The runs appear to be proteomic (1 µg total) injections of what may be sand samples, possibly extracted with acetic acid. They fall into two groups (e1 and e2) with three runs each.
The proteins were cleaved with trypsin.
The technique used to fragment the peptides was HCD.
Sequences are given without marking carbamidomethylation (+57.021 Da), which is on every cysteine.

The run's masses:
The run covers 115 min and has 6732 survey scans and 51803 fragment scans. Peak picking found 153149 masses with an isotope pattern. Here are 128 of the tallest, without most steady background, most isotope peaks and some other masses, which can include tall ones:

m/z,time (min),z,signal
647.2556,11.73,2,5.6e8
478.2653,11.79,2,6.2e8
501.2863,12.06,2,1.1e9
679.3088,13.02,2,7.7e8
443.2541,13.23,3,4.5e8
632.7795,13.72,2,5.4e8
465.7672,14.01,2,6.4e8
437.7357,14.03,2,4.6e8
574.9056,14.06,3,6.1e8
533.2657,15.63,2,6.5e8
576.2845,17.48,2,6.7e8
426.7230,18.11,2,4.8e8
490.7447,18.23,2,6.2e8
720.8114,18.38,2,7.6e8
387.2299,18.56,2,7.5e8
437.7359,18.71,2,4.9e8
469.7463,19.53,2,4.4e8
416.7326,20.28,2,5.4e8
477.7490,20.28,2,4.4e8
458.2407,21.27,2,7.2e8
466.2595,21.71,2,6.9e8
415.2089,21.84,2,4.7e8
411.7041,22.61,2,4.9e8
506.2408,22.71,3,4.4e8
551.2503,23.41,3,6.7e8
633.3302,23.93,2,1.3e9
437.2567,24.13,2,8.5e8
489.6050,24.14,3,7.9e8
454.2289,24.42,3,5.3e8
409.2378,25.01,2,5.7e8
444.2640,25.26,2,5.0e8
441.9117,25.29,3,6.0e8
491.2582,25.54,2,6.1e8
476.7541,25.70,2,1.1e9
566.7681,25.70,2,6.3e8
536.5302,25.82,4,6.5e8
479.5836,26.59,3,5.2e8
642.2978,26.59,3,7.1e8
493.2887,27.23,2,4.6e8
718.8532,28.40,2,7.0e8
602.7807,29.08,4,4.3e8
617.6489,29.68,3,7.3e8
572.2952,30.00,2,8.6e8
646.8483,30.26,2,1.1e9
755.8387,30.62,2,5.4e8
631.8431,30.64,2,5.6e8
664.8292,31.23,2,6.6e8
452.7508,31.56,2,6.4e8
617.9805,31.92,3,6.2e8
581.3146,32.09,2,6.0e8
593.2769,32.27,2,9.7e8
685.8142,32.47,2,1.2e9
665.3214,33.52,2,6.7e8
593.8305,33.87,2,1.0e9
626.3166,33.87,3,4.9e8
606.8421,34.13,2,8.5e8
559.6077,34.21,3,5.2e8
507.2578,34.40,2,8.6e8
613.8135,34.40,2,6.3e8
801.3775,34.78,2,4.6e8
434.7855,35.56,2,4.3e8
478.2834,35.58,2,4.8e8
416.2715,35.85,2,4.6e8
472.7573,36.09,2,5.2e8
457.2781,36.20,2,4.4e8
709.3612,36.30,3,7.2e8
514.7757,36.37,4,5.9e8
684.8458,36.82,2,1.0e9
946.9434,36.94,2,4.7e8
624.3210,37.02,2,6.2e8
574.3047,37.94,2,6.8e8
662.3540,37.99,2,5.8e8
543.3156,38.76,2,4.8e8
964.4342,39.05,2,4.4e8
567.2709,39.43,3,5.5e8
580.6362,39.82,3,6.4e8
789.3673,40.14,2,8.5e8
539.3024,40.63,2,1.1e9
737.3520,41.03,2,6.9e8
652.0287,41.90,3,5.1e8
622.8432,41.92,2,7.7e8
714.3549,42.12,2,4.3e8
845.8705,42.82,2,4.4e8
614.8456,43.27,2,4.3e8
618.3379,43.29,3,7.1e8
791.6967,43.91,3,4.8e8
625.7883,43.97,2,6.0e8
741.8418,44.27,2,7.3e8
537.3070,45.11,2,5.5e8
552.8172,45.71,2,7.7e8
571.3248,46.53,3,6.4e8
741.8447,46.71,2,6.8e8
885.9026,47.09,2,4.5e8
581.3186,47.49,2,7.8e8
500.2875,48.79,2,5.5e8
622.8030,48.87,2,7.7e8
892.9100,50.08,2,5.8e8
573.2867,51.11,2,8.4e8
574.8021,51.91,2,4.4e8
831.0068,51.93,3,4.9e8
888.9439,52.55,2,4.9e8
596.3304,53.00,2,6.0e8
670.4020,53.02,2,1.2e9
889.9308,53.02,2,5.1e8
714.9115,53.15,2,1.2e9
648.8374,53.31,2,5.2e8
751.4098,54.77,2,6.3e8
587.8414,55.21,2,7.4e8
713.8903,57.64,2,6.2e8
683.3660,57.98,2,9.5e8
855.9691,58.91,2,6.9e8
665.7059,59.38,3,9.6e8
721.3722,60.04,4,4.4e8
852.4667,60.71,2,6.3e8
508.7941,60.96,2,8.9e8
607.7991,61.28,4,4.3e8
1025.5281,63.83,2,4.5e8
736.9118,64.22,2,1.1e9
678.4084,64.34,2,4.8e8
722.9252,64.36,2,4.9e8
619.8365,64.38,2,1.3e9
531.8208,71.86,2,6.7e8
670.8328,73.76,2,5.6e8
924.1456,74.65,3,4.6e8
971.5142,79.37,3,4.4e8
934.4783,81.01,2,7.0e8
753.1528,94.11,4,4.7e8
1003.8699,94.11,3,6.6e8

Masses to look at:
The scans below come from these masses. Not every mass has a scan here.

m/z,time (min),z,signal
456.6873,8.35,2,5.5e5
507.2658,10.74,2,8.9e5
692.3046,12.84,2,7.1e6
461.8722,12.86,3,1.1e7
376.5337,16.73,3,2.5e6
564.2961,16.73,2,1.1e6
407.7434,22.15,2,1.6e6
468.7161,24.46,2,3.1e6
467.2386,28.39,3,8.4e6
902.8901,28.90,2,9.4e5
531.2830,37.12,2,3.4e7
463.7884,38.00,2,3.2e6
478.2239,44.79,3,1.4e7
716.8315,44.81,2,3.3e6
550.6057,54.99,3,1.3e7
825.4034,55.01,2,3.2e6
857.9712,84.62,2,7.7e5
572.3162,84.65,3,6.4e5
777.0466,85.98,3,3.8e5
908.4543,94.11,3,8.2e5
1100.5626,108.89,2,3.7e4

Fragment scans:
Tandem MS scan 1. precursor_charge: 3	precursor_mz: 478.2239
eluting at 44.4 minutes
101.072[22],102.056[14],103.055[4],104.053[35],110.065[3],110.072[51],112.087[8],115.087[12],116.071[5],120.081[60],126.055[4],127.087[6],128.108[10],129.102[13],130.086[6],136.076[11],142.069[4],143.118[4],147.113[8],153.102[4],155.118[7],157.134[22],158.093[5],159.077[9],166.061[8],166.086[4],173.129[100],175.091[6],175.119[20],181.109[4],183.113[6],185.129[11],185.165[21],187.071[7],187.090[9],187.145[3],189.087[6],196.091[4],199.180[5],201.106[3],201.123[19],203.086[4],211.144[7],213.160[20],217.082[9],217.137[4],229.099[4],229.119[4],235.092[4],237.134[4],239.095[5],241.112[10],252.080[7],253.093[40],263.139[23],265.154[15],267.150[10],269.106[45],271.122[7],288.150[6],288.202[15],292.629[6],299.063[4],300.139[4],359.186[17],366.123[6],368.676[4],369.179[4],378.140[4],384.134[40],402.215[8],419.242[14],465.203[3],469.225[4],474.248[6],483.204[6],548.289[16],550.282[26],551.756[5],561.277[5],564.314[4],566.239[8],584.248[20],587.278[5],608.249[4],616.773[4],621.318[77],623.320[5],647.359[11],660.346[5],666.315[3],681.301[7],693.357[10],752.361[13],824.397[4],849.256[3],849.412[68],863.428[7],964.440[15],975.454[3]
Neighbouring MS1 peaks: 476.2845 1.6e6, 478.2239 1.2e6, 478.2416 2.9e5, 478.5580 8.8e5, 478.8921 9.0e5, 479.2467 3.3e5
Peptide matches:
* TVMHDPMAMRPF | very strong
Peak labels:
173.129  a2
621.318  y5
849.412  y7
120.081  imm. F
110.072  imm. H
269.106  int MH
384.134  int MHD
253.093  int HD
104.053  imm. M
550.282  y4
263.139  y2
584.248  b5
201.123  b2
359.186  int AMR
964.440  y8
419.242  y3
752.361  y6
241.112  int MH-CO
112.087  imm. R-NH3
566.239  b5-H2O
402.215  y3-NH3
681.301  b6
483.204  int VMHD
292.629  b5++
183.113  b2-H2O
175.091  int MA-CO
288.150  int MR
587.278  int PMAMR
203.086  int MA
300.139  int PMA
166.086  y1
469.225  b4
616.773  y10++
229.099  int PM
201.106  int PM-CO

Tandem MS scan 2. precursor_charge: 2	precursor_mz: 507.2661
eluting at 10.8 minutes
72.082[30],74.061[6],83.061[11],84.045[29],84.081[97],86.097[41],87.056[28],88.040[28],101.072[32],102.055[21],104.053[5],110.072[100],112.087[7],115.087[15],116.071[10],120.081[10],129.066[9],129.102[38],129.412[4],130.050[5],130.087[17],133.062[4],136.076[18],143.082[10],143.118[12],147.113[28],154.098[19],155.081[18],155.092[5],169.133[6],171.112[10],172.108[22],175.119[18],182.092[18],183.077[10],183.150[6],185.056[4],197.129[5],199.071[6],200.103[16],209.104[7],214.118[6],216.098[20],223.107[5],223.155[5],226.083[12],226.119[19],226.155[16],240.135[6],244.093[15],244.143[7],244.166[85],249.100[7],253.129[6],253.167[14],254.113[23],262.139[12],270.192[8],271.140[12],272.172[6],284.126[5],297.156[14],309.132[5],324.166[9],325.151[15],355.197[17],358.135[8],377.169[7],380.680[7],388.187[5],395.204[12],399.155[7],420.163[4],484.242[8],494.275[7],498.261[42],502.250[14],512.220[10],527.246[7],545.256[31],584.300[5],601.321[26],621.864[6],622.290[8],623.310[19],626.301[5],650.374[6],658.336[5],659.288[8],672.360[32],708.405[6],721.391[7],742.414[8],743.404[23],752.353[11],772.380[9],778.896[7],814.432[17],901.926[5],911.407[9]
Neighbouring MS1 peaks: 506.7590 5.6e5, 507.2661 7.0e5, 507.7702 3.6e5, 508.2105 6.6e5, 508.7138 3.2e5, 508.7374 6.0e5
Peptide matches:
* QAAAAVEEPK | very strong
Peak labels:
84.081  imm. K-NH3
244.166  y2
498.261  p-H2O++
129.102  y1-H2O
672.360  y6
101.072  a1
72.082  imm. V
84.045  imm. E-H2O
147.113  y1
601.321  y5
743.404  y7
254.113  b3-NH3
172.108  a2
102.055  imm. E
623.310  b7-H2O
182.092  b2-H2O
355.197  y3-H2O
814.432  y8
130.087  y1-NH3
226.155  y2-H2O
200.103  b2
325.151  b4-NH3
502.250  y4
271.140  b3
395.204  b5-H2O
752.353  b8-H2O
183.077  b2-NH3
324.166  b4-H2O
484.242  y4-H2O
494.275  b6-H2O
214.118  int AAA
253.129  b3-H2O
584.300  y5-NH3

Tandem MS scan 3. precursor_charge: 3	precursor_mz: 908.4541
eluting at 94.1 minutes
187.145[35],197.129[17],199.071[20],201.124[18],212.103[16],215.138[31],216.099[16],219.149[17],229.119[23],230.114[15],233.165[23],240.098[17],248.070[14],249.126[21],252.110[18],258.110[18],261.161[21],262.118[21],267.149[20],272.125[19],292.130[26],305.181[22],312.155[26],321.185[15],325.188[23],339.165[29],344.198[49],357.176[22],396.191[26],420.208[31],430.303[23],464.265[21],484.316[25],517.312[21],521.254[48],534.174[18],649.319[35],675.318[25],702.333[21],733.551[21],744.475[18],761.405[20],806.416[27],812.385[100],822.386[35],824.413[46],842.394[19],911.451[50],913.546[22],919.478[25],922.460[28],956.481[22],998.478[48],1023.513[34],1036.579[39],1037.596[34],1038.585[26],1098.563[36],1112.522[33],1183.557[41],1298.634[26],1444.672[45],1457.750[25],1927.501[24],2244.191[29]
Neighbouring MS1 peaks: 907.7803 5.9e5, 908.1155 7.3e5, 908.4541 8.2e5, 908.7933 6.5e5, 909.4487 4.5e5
Peptide matches:
* ITFFVDTLQTLFNANSVYQTDASK | strong
Peak labels:
812.385  y7
911.451  y8
344.198  b3-H2O
998.478  y9
521.254  y5
824.413  b7
1444.672  y13
1183.557  y11
187.145  a2
649.319  y6
1112.522  y10
215.138  b2
420.208  y4
806.416  b7-H2O
396.191  int TFF
919.478  b8-H2O
305.181  y3
197.129  b2-H2O

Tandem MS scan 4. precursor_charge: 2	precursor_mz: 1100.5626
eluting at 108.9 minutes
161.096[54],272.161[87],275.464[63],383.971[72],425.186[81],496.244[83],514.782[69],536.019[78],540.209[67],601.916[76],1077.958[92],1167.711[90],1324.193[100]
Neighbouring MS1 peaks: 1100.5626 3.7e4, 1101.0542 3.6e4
Peptide matches: no confident match

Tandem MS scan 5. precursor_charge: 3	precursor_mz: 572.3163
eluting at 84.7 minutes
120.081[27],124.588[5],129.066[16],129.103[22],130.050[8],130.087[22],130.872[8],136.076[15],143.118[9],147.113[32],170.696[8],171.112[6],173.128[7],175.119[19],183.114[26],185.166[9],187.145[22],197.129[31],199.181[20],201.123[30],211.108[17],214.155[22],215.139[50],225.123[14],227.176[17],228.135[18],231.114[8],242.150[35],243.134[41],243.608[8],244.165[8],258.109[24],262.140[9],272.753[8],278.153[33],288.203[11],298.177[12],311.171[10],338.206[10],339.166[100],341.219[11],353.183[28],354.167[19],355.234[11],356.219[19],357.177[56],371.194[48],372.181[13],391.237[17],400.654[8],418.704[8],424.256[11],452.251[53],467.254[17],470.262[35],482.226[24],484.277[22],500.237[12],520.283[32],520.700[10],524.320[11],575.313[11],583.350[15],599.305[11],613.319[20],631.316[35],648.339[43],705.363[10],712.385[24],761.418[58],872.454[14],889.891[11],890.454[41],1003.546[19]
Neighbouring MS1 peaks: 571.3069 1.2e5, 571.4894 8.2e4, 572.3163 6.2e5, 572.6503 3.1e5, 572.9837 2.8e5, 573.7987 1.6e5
Peptide matches:
* EVQLLELEIQEIMK | very strong
Peak labels:
339.166  b3-H2O
761.418  y6
357.177  b3
452.251  b4-H2O
215.139  int LE-CO
371.194  int EIQ
648.339  y5
243.134  int LE
890.454  y7
631.316  y5-NH3
242.150  int QL
470.262  b4
278.153  y2
520.283  y4
147.113  y1
201.123  a2
353.183  int EIQ-H2O
712.385  b6
258.109  int QE
214.155  int QL-CO
129.103  y1-H2O
484.277  int QLLE
130.087  y1-NH3
199.181  int LL-CO
356.219  int LLE
1003.546  y8
228.135  int VQ
227.176  int LL
391.237  y3
211.108  b2-H2O
583.350  b5
225.123  int LE-H2O
872.454  y7-H2O
500.237  int EIQE
341.219  int VQL
355.234  int QLL
338.206  int LLE-H2O

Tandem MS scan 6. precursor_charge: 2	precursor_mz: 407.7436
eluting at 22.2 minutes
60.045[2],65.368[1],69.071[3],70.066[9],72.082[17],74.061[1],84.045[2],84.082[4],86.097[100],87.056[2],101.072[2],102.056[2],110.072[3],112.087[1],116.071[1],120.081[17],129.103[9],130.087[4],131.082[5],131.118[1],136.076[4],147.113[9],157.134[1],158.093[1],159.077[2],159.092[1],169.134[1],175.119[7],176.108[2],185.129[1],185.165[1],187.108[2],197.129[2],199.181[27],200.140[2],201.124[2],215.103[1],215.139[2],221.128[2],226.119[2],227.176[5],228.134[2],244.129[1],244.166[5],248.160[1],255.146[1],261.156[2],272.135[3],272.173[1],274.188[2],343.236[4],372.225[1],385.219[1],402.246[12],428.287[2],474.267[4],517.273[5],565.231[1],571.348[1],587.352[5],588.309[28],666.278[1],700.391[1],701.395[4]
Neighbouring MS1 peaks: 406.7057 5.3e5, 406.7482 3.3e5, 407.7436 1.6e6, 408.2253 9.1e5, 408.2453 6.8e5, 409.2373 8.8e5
Peptide matches:
* LIADINR | strong
Peak labels:
86.097  imm. L/I
588.309  y5
199.181  a2
402.246  y3
175.119  y1
227.176  b2
517.273  y4
701.395  y6
272.135  y2-NH3
228.134  int IN
200.140  int IN-CO
87.056  imm. N
158.093  y1-NH3
157.134  int IA-CO
112.087  imm. R-NH3
385.219  y3-NH3
185.129  int IA

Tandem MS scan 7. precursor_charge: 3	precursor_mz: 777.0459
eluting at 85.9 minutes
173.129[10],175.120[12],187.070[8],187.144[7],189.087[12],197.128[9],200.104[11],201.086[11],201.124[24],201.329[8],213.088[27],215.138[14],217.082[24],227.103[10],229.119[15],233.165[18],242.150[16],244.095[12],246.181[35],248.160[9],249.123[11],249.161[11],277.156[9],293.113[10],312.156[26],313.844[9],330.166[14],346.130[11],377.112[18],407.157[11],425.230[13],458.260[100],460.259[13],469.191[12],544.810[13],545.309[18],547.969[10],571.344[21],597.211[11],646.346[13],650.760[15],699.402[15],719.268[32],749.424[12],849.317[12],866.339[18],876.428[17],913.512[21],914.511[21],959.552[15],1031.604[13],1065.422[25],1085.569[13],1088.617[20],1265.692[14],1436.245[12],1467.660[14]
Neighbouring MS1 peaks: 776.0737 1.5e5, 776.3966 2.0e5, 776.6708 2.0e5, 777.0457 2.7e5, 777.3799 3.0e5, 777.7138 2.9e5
Peptide matches:
* CTDLDNFAQYAAFLQIPDVK | strong
Peak labels:
458.260  y4
246.181  y2
719.268  b6
312.156  int PDV
1065.422  b9
571.344  y5
377.112  b3
866.339  b7
959.552  y8
699.402  y6
330.166  int TDL
849.317  b7-NH3

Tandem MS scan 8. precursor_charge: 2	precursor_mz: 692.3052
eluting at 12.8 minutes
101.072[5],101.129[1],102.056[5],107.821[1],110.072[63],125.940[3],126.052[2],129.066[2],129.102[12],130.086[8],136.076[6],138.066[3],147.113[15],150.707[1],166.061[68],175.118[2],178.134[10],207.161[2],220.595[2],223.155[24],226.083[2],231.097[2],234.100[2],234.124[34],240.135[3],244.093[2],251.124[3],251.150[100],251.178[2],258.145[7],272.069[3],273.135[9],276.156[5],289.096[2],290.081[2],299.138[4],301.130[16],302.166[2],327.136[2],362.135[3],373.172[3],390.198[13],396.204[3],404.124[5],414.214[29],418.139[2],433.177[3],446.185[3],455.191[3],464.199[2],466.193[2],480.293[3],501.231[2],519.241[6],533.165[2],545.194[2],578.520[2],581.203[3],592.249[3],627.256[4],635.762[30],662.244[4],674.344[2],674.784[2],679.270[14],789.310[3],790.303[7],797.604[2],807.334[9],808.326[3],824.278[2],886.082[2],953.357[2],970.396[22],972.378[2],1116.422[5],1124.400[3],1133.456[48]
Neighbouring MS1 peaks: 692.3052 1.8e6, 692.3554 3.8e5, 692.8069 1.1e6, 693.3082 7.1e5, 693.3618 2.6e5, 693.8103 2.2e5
Peptide matches:
* IHYYQCENEK | very strong
Peak labels:
251.150  b2
110.072  imm. H
1133.456  y8
635.762  y9++
414.214  b3
223.155  a2
970.396  y7
301.130  int HY
147.113  y1
679.270  y5
390.198  y3
129.102  y1-H2O
273.135  int HY-CO
807.334  y6
130.086  y1-NH3
258.145  y2-H2O
790.303  y6-NH3
519.241  y4
136.076  imm. Y
101.072  imm. Q
276.156  y2
1116.422  y8-NH3
102.056  imm. E
404.124  int CEN
299.138  int YY-CO
662.244  y5-NH3
592.249  int HYYQ
396.204  b3-H2O
581.203  int YQCE
455.191  int YYQ
373.172  y3-NH3
272.069  int CE-H2O
533.165  int CENE
327.136  int YY
501.231  y4-H2O
418.139  int QCE
244.093  int EN
290.081  int CE
226.083  int EN-H2O
289.096  int QC

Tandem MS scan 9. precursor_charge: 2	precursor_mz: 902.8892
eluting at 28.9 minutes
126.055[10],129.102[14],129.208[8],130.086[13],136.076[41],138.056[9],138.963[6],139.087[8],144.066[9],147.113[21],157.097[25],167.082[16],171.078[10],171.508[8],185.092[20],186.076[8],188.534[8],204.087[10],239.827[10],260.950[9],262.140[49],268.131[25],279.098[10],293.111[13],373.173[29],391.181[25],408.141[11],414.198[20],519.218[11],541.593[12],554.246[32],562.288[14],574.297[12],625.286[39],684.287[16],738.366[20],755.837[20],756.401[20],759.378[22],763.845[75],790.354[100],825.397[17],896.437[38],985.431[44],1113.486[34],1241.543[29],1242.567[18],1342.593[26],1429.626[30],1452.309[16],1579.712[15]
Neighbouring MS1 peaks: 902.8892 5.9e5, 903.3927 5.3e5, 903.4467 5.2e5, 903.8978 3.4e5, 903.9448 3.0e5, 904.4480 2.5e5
Peptide matches:
* YDPSTQQCSLAYEDK | very strong
Peak labels:
763.845  y13++
262.140  y2
985.431  y8
136.076  imm. Y
625.286  y5
1113.486  y9
554.246  y4
1429.626  y12
373.173  y3-H2O
1241.543  y10
1342.593  y11
157.097  int PS-CO
391.181  y3
147.113  y1
738.366  y6
185.092  int PS
414.198  int PSTQ
825.397  y7
167.082  int PS-H2O
129.102  y1-H2O
130.086  y1-NH3
293.111  int YE
408.141  int YED
279.098  b2

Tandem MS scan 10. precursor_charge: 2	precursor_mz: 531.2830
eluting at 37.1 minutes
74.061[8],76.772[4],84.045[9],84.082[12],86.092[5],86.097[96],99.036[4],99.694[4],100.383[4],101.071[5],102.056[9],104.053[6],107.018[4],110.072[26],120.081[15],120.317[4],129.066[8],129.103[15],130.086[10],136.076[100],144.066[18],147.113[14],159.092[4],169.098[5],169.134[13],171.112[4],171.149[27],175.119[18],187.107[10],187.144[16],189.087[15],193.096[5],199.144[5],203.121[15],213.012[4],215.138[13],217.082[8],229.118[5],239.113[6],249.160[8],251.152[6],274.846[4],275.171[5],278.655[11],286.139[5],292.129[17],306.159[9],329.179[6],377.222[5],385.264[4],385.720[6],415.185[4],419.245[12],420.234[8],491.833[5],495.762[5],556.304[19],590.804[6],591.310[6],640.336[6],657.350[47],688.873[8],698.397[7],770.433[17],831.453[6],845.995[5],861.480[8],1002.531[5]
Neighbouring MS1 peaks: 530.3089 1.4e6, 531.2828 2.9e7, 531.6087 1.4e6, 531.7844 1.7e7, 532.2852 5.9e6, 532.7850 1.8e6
Peptide matches:
* AGYITHLMR | very strong
Peak labels:
136.076  imm. Y
86.097  imm. L/I
657.350  y5
110.072  imm. H
556.304  y4
175.119  y1
770.433  y6
292.129  b3
187.144  int IT-CO
215.138  int IT
419.245  y3
278.655  y4++
306.159  y2
129.066  b2
74.061  imm. T
385.720  y6++
251.152  int HL
239.113  int TH
104.053  imm. M
329.179  y5++
101.071  a2
495.762  y8++

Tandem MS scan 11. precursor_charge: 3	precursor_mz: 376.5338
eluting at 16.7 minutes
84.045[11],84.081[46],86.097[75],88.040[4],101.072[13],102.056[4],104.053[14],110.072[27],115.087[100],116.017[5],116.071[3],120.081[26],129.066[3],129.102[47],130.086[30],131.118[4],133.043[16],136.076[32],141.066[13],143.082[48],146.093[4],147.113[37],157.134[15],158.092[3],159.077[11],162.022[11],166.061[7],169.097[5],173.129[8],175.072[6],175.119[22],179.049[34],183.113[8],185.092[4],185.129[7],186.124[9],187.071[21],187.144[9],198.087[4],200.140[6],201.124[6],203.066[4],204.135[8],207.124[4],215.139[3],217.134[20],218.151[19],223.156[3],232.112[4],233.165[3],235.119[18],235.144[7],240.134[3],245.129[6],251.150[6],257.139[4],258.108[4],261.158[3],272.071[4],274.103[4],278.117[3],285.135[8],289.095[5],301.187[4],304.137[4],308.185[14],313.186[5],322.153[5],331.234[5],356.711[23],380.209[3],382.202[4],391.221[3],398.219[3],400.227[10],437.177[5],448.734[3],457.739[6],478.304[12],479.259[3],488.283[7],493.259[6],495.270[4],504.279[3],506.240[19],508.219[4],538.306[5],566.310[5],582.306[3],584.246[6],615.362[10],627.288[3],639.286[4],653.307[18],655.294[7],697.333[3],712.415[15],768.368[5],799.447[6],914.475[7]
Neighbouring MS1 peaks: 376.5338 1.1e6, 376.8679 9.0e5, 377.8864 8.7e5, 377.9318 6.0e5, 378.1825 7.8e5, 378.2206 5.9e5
Peptide matches:
* AAADSPHFIAK | very strong
Peak labels:
115.087  a2
86.097  imm. L/I
143.082  b2
129.102  y1-H2O
84.081  imm. K-NH3
147.113  y1
130.086  y1-NH3
110.072  imm. H
120.081  imm. F
356.711  y6++
187.071  int AD
218.151  y2
235.119  int PH
157.134  int IA-CO
712.415  y6
308.185  y5++
478.304  y4
159.077  int AD-CO
615.362  y5
400.227  y7++
186.124  a3
285.135  int HF
185.129  int IA
914.475  y8
175.072  int DS-CO
201.124  y2-NH3
200.140  y2-H2O
493.259  y9++
799.447  y7
457.739  y8++
331.234  y3
322.153  int SPH
566.310  int PHFIA
437.177  int DSPH
203.066  int DS
88.040  imm. D
258.108  int AAD
495.270  int PHFI
185.092  int SP
257.139  int HF-CO
207.124  int PH-CO
274.103  int ADS
448.734  y8-H2O++
398.219  int HFI
261.158  int FI
391.221  y7-H2O++
233.165  int FI-CO

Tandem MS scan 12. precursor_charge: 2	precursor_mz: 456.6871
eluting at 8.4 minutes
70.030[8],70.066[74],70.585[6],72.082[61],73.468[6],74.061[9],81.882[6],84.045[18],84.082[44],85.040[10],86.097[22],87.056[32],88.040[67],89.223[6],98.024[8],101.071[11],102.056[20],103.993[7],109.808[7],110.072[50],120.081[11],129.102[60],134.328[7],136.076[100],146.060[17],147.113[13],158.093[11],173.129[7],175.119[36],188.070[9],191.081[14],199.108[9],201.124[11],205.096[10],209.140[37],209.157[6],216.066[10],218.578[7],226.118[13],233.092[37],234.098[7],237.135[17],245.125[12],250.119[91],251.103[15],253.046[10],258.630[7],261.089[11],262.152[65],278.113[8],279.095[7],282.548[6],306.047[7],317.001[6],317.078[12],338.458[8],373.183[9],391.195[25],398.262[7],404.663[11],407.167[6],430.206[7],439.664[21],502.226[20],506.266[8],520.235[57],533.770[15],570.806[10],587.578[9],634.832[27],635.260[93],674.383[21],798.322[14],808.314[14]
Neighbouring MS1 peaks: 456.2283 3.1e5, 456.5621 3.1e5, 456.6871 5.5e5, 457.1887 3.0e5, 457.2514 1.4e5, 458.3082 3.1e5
Peptide matches:
* NYDEESR | strong
Peak labels:
136.076  imm. Y
635.260  y5
250.119  a2
88.040  imm. D
262.152  y2
520.235  y4
175.119  y1
87.056  a1
391.195  y3
502.226  y4-H2O
102.056  imm. E
84.045  imm. E-H2O
798.322  y6
245.125  y2-NH3
261.089  b2-NH3
158.093  y1-NH3
373.183  y3-H2O
278.113  b2

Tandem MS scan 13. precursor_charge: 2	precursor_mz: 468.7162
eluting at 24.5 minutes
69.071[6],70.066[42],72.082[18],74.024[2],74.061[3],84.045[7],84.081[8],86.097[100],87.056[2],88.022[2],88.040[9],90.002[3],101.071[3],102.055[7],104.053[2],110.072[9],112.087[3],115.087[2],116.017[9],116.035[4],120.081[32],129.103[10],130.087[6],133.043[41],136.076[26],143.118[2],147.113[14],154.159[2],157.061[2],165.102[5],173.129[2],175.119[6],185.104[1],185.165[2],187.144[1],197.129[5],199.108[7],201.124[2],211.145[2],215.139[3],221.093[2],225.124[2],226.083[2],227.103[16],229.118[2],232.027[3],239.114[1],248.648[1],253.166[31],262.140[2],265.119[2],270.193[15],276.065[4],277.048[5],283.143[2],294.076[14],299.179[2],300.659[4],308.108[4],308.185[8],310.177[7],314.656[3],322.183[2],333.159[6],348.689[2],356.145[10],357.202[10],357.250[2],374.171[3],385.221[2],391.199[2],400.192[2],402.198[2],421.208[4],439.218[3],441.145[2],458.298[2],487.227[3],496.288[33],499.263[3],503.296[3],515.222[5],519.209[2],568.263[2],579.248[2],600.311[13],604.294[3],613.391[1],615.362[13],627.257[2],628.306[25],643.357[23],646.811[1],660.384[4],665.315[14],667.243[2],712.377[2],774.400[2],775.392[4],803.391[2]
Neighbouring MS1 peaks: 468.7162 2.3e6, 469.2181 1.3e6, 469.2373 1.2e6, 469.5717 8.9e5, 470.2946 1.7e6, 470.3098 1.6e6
Peptide matches:
* LRPEFCD | moderate
Peak labels:
86.097  imm. L/I
70.066  imm. P
133.043  imm. C(cam)
496.288  b4
120.081  imm. F
253.166  b2-NH3
643.357  b5
227.103  int PE
270.193  b2
294.076  y2
615.362  a5
88.040  imm. D
84.045  imm. E-H2O
102.055  imm. E
199.108  int PE-CO
308.108  int FC
276.065  y2-H2O
775.392  a6
116.035  y1-H2O
374.171  int PEF
112.087  imm. R-NH3
667.243  y5
803.391  b6
322.183  b5++
402.198  b6++
441.145  y3
248.648  b4++

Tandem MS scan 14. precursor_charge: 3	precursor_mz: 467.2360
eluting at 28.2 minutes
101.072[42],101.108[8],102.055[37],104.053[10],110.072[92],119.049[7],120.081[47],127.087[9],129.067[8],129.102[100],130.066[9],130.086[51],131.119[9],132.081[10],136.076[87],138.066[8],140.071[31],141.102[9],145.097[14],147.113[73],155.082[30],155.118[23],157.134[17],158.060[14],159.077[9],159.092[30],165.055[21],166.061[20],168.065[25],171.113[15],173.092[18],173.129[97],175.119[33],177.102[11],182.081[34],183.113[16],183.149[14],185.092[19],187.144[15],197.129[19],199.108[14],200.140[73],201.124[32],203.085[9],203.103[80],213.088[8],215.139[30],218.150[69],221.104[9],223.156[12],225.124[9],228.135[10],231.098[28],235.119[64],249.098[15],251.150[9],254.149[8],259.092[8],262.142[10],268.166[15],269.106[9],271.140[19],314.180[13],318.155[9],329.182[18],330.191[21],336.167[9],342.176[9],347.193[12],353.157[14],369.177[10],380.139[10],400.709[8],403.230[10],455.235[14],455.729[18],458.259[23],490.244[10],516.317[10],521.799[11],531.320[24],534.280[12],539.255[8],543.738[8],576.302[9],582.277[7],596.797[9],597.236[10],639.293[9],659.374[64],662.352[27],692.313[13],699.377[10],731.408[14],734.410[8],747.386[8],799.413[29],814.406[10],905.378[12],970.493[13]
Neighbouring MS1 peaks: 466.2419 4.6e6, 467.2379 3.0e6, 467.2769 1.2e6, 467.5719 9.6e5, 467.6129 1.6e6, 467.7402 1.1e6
Peptide matches:
* TEELQHMALEAK | very strong
Peak labels:
129.102  y1-H2O
110.072  imm. H
203.103  a2
147.113  y1
200.140  y2-H2O
218.150  y2
130.086  y1-NH3
101.072  imm. Q
102.055  imm. E
201.124  y2-NH3
799.413  y7
231.098  b2
662.352  y6
455.729  y8-NH3++
329.182  y3-H2O
455.235  y8-H2O++
347.193  y3
104.053  imm. M
576.302  y10-H2O++
213.088  b2-H2O
101.108  imm. K

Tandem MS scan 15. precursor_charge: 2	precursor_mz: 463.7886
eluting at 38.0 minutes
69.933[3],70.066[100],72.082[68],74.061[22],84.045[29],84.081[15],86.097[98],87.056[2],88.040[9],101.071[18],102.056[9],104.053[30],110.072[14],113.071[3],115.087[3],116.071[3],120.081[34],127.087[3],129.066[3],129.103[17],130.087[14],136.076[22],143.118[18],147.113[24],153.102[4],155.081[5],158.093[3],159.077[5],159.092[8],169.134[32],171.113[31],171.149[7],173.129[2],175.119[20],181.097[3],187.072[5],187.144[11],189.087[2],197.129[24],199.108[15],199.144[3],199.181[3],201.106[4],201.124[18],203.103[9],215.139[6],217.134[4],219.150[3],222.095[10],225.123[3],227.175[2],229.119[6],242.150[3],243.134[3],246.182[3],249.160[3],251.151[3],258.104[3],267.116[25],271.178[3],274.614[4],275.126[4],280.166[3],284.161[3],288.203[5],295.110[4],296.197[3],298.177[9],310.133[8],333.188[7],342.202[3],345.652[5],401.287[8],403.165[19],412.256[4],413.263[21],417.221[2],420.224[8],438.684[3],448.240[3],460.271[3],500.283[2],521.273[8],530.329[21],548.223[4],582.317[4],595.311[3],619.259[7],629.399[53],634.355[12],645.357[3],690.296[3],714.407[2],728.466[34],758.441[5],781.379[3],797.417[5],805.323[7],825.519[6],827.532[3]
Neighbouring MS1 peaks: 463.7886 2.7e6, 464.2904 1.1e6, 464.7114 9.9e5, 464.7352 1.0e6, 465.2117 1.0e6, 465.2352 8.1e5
Peptide matches:
* TPVVELIR | very strong
Peak labels:
70.066  imm. P
86.097  imm. L/I
72.082  imm. V
629.399  y5
728.466  y6
169.134  int PV-CO
171.113  a2
84.045  imm. E-H2O
197.129  int PV
74.061  a1
413.263  y7++
530.329  y4
175.119  y1
201.124  int VE-CO
199.108  b2
298.177  b3
102.056  imm. E
401.287  y3
171.149  int VV-CO
215.139  int EL-CO
229.119  int VE
825.519  y7
288.203  y2
199.144  int VV
296.197  int PVV
271.178  y2-NH3
280.166  b3-H2O
225.123  int EL-H2O
243.134  int EL
199.181  int LI-CO
158.093  y1-NH3
342.202  int VEL
181.097  b2-H2O
227.175  int LI
Probably mixed in: HHASDAADAAQDAFDSVK/4 at m/z 464.71, with y1 147.113, y2 246.182, b2 275.126, y4 448.240, b5 548.223, y5 595.311, b6 619.259, b7 690.296, b8 805.323

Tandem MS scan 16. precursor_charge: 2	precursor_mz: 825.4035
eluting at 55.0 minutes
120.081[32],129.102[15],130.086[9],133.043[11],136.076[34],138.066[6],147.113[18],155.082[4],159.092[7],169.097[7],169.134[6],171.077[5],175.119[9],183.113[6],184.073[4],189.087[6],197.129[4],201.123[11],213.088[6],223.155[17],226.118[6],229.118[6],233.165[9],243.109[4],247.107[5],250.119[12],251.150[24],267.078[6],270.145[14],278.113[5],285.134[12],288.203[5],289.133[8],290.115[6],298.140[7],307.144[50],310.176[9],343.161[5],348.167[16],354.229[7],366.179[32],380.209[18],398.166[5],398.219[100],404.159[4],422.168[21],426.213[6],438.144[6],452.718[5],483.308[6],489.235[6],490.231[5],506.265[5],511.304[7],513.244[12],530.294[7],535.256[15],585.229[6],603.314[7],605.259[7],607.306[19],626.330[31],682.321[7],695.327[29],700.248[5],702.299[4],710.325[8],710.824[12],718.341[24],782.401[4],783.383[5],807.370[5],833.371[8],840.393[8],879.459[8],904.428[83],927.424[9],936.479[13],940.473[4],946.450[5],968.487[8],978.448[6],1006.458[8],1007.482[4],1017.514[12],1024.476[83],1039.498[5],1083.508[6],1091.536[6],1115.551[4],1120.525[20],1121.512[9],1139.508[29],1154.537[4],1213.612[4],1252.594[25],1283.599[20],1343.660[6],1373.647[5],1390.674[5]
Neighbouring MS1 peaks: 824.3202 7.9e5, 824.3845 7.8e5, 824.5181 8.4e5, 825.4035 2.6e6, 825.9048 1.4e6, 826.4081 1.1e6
Peptide matches:
* LFHLDPSGTFIDCK | very strong
Peak labels:
398.219  b3
1024.476  y9
307.144  y2
366.179  int HLD
120.081  imm. F
626.330  b5
1139.508  y10
695.327  y12++
1252.594  y11
251.150  int HL
422.168  y3
380.209  b3-H2O
147.113  y1
223.155  int HL-CO
129.102  y1-H2O
535.256  y4
513.244  int FHLD
285.134  int FH
133.043  imm. C(cam)
201.123  int LD-CO
927.424  y8
233.165  a2
130.086  y1-NH3
840.393  y7
1006.458  y9-H2O
968.487  b9
289.133  y2-H2O
682.321  y5
511.304  b4
603.314  int PSGTFI
229.118  int LD
290.115  y2-NH3
213.088  int DP
1343.660  b12
483.308  a4
490.231  int PSGTF
343.161  int PSGT
1115.551  b10
404.159  y3-H2O

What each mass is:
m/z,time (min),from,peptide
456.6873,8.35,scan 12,NYDEESR
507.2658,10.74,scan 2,QAAAAVEEPK
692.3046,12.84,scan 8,IHYYQCENEK
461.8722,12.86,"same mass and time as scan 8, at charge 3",IHYYQCENEK
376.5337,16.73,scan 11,AAADSPHFIAK
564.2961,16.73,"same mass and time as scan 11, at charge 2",AAADSPHFIAK
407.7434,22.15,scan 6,LIADINR
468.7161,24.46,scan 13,LRPEFCD (uncertain)
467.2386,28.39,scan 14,TEELQHMALEAK
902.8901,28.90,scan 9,YDPSTQQCSLAYEDK
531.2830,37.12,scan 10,AGYITHLMR
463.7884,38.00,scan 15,TPVVELIR
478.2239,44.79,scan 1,TVMHDPMAMRPF
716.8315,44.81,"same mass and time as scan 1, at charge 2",TVMHDPMAMRPF
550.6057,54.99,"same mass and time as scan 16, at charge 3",LFHLDPSGTFIDCK
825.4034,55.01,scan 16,LFHLDPSGTFIDCK
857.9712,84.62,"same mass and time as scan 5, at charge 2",EVQLLELEIQEIMK
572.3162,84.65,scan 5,EVQLLELEIQEIMK
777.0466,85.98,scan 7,CTDLDNFAQYAAFLQIPDVK
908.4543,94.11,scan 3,ITFFVDTLQTLFNANSVYQTDASK
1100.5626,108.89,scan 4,unknown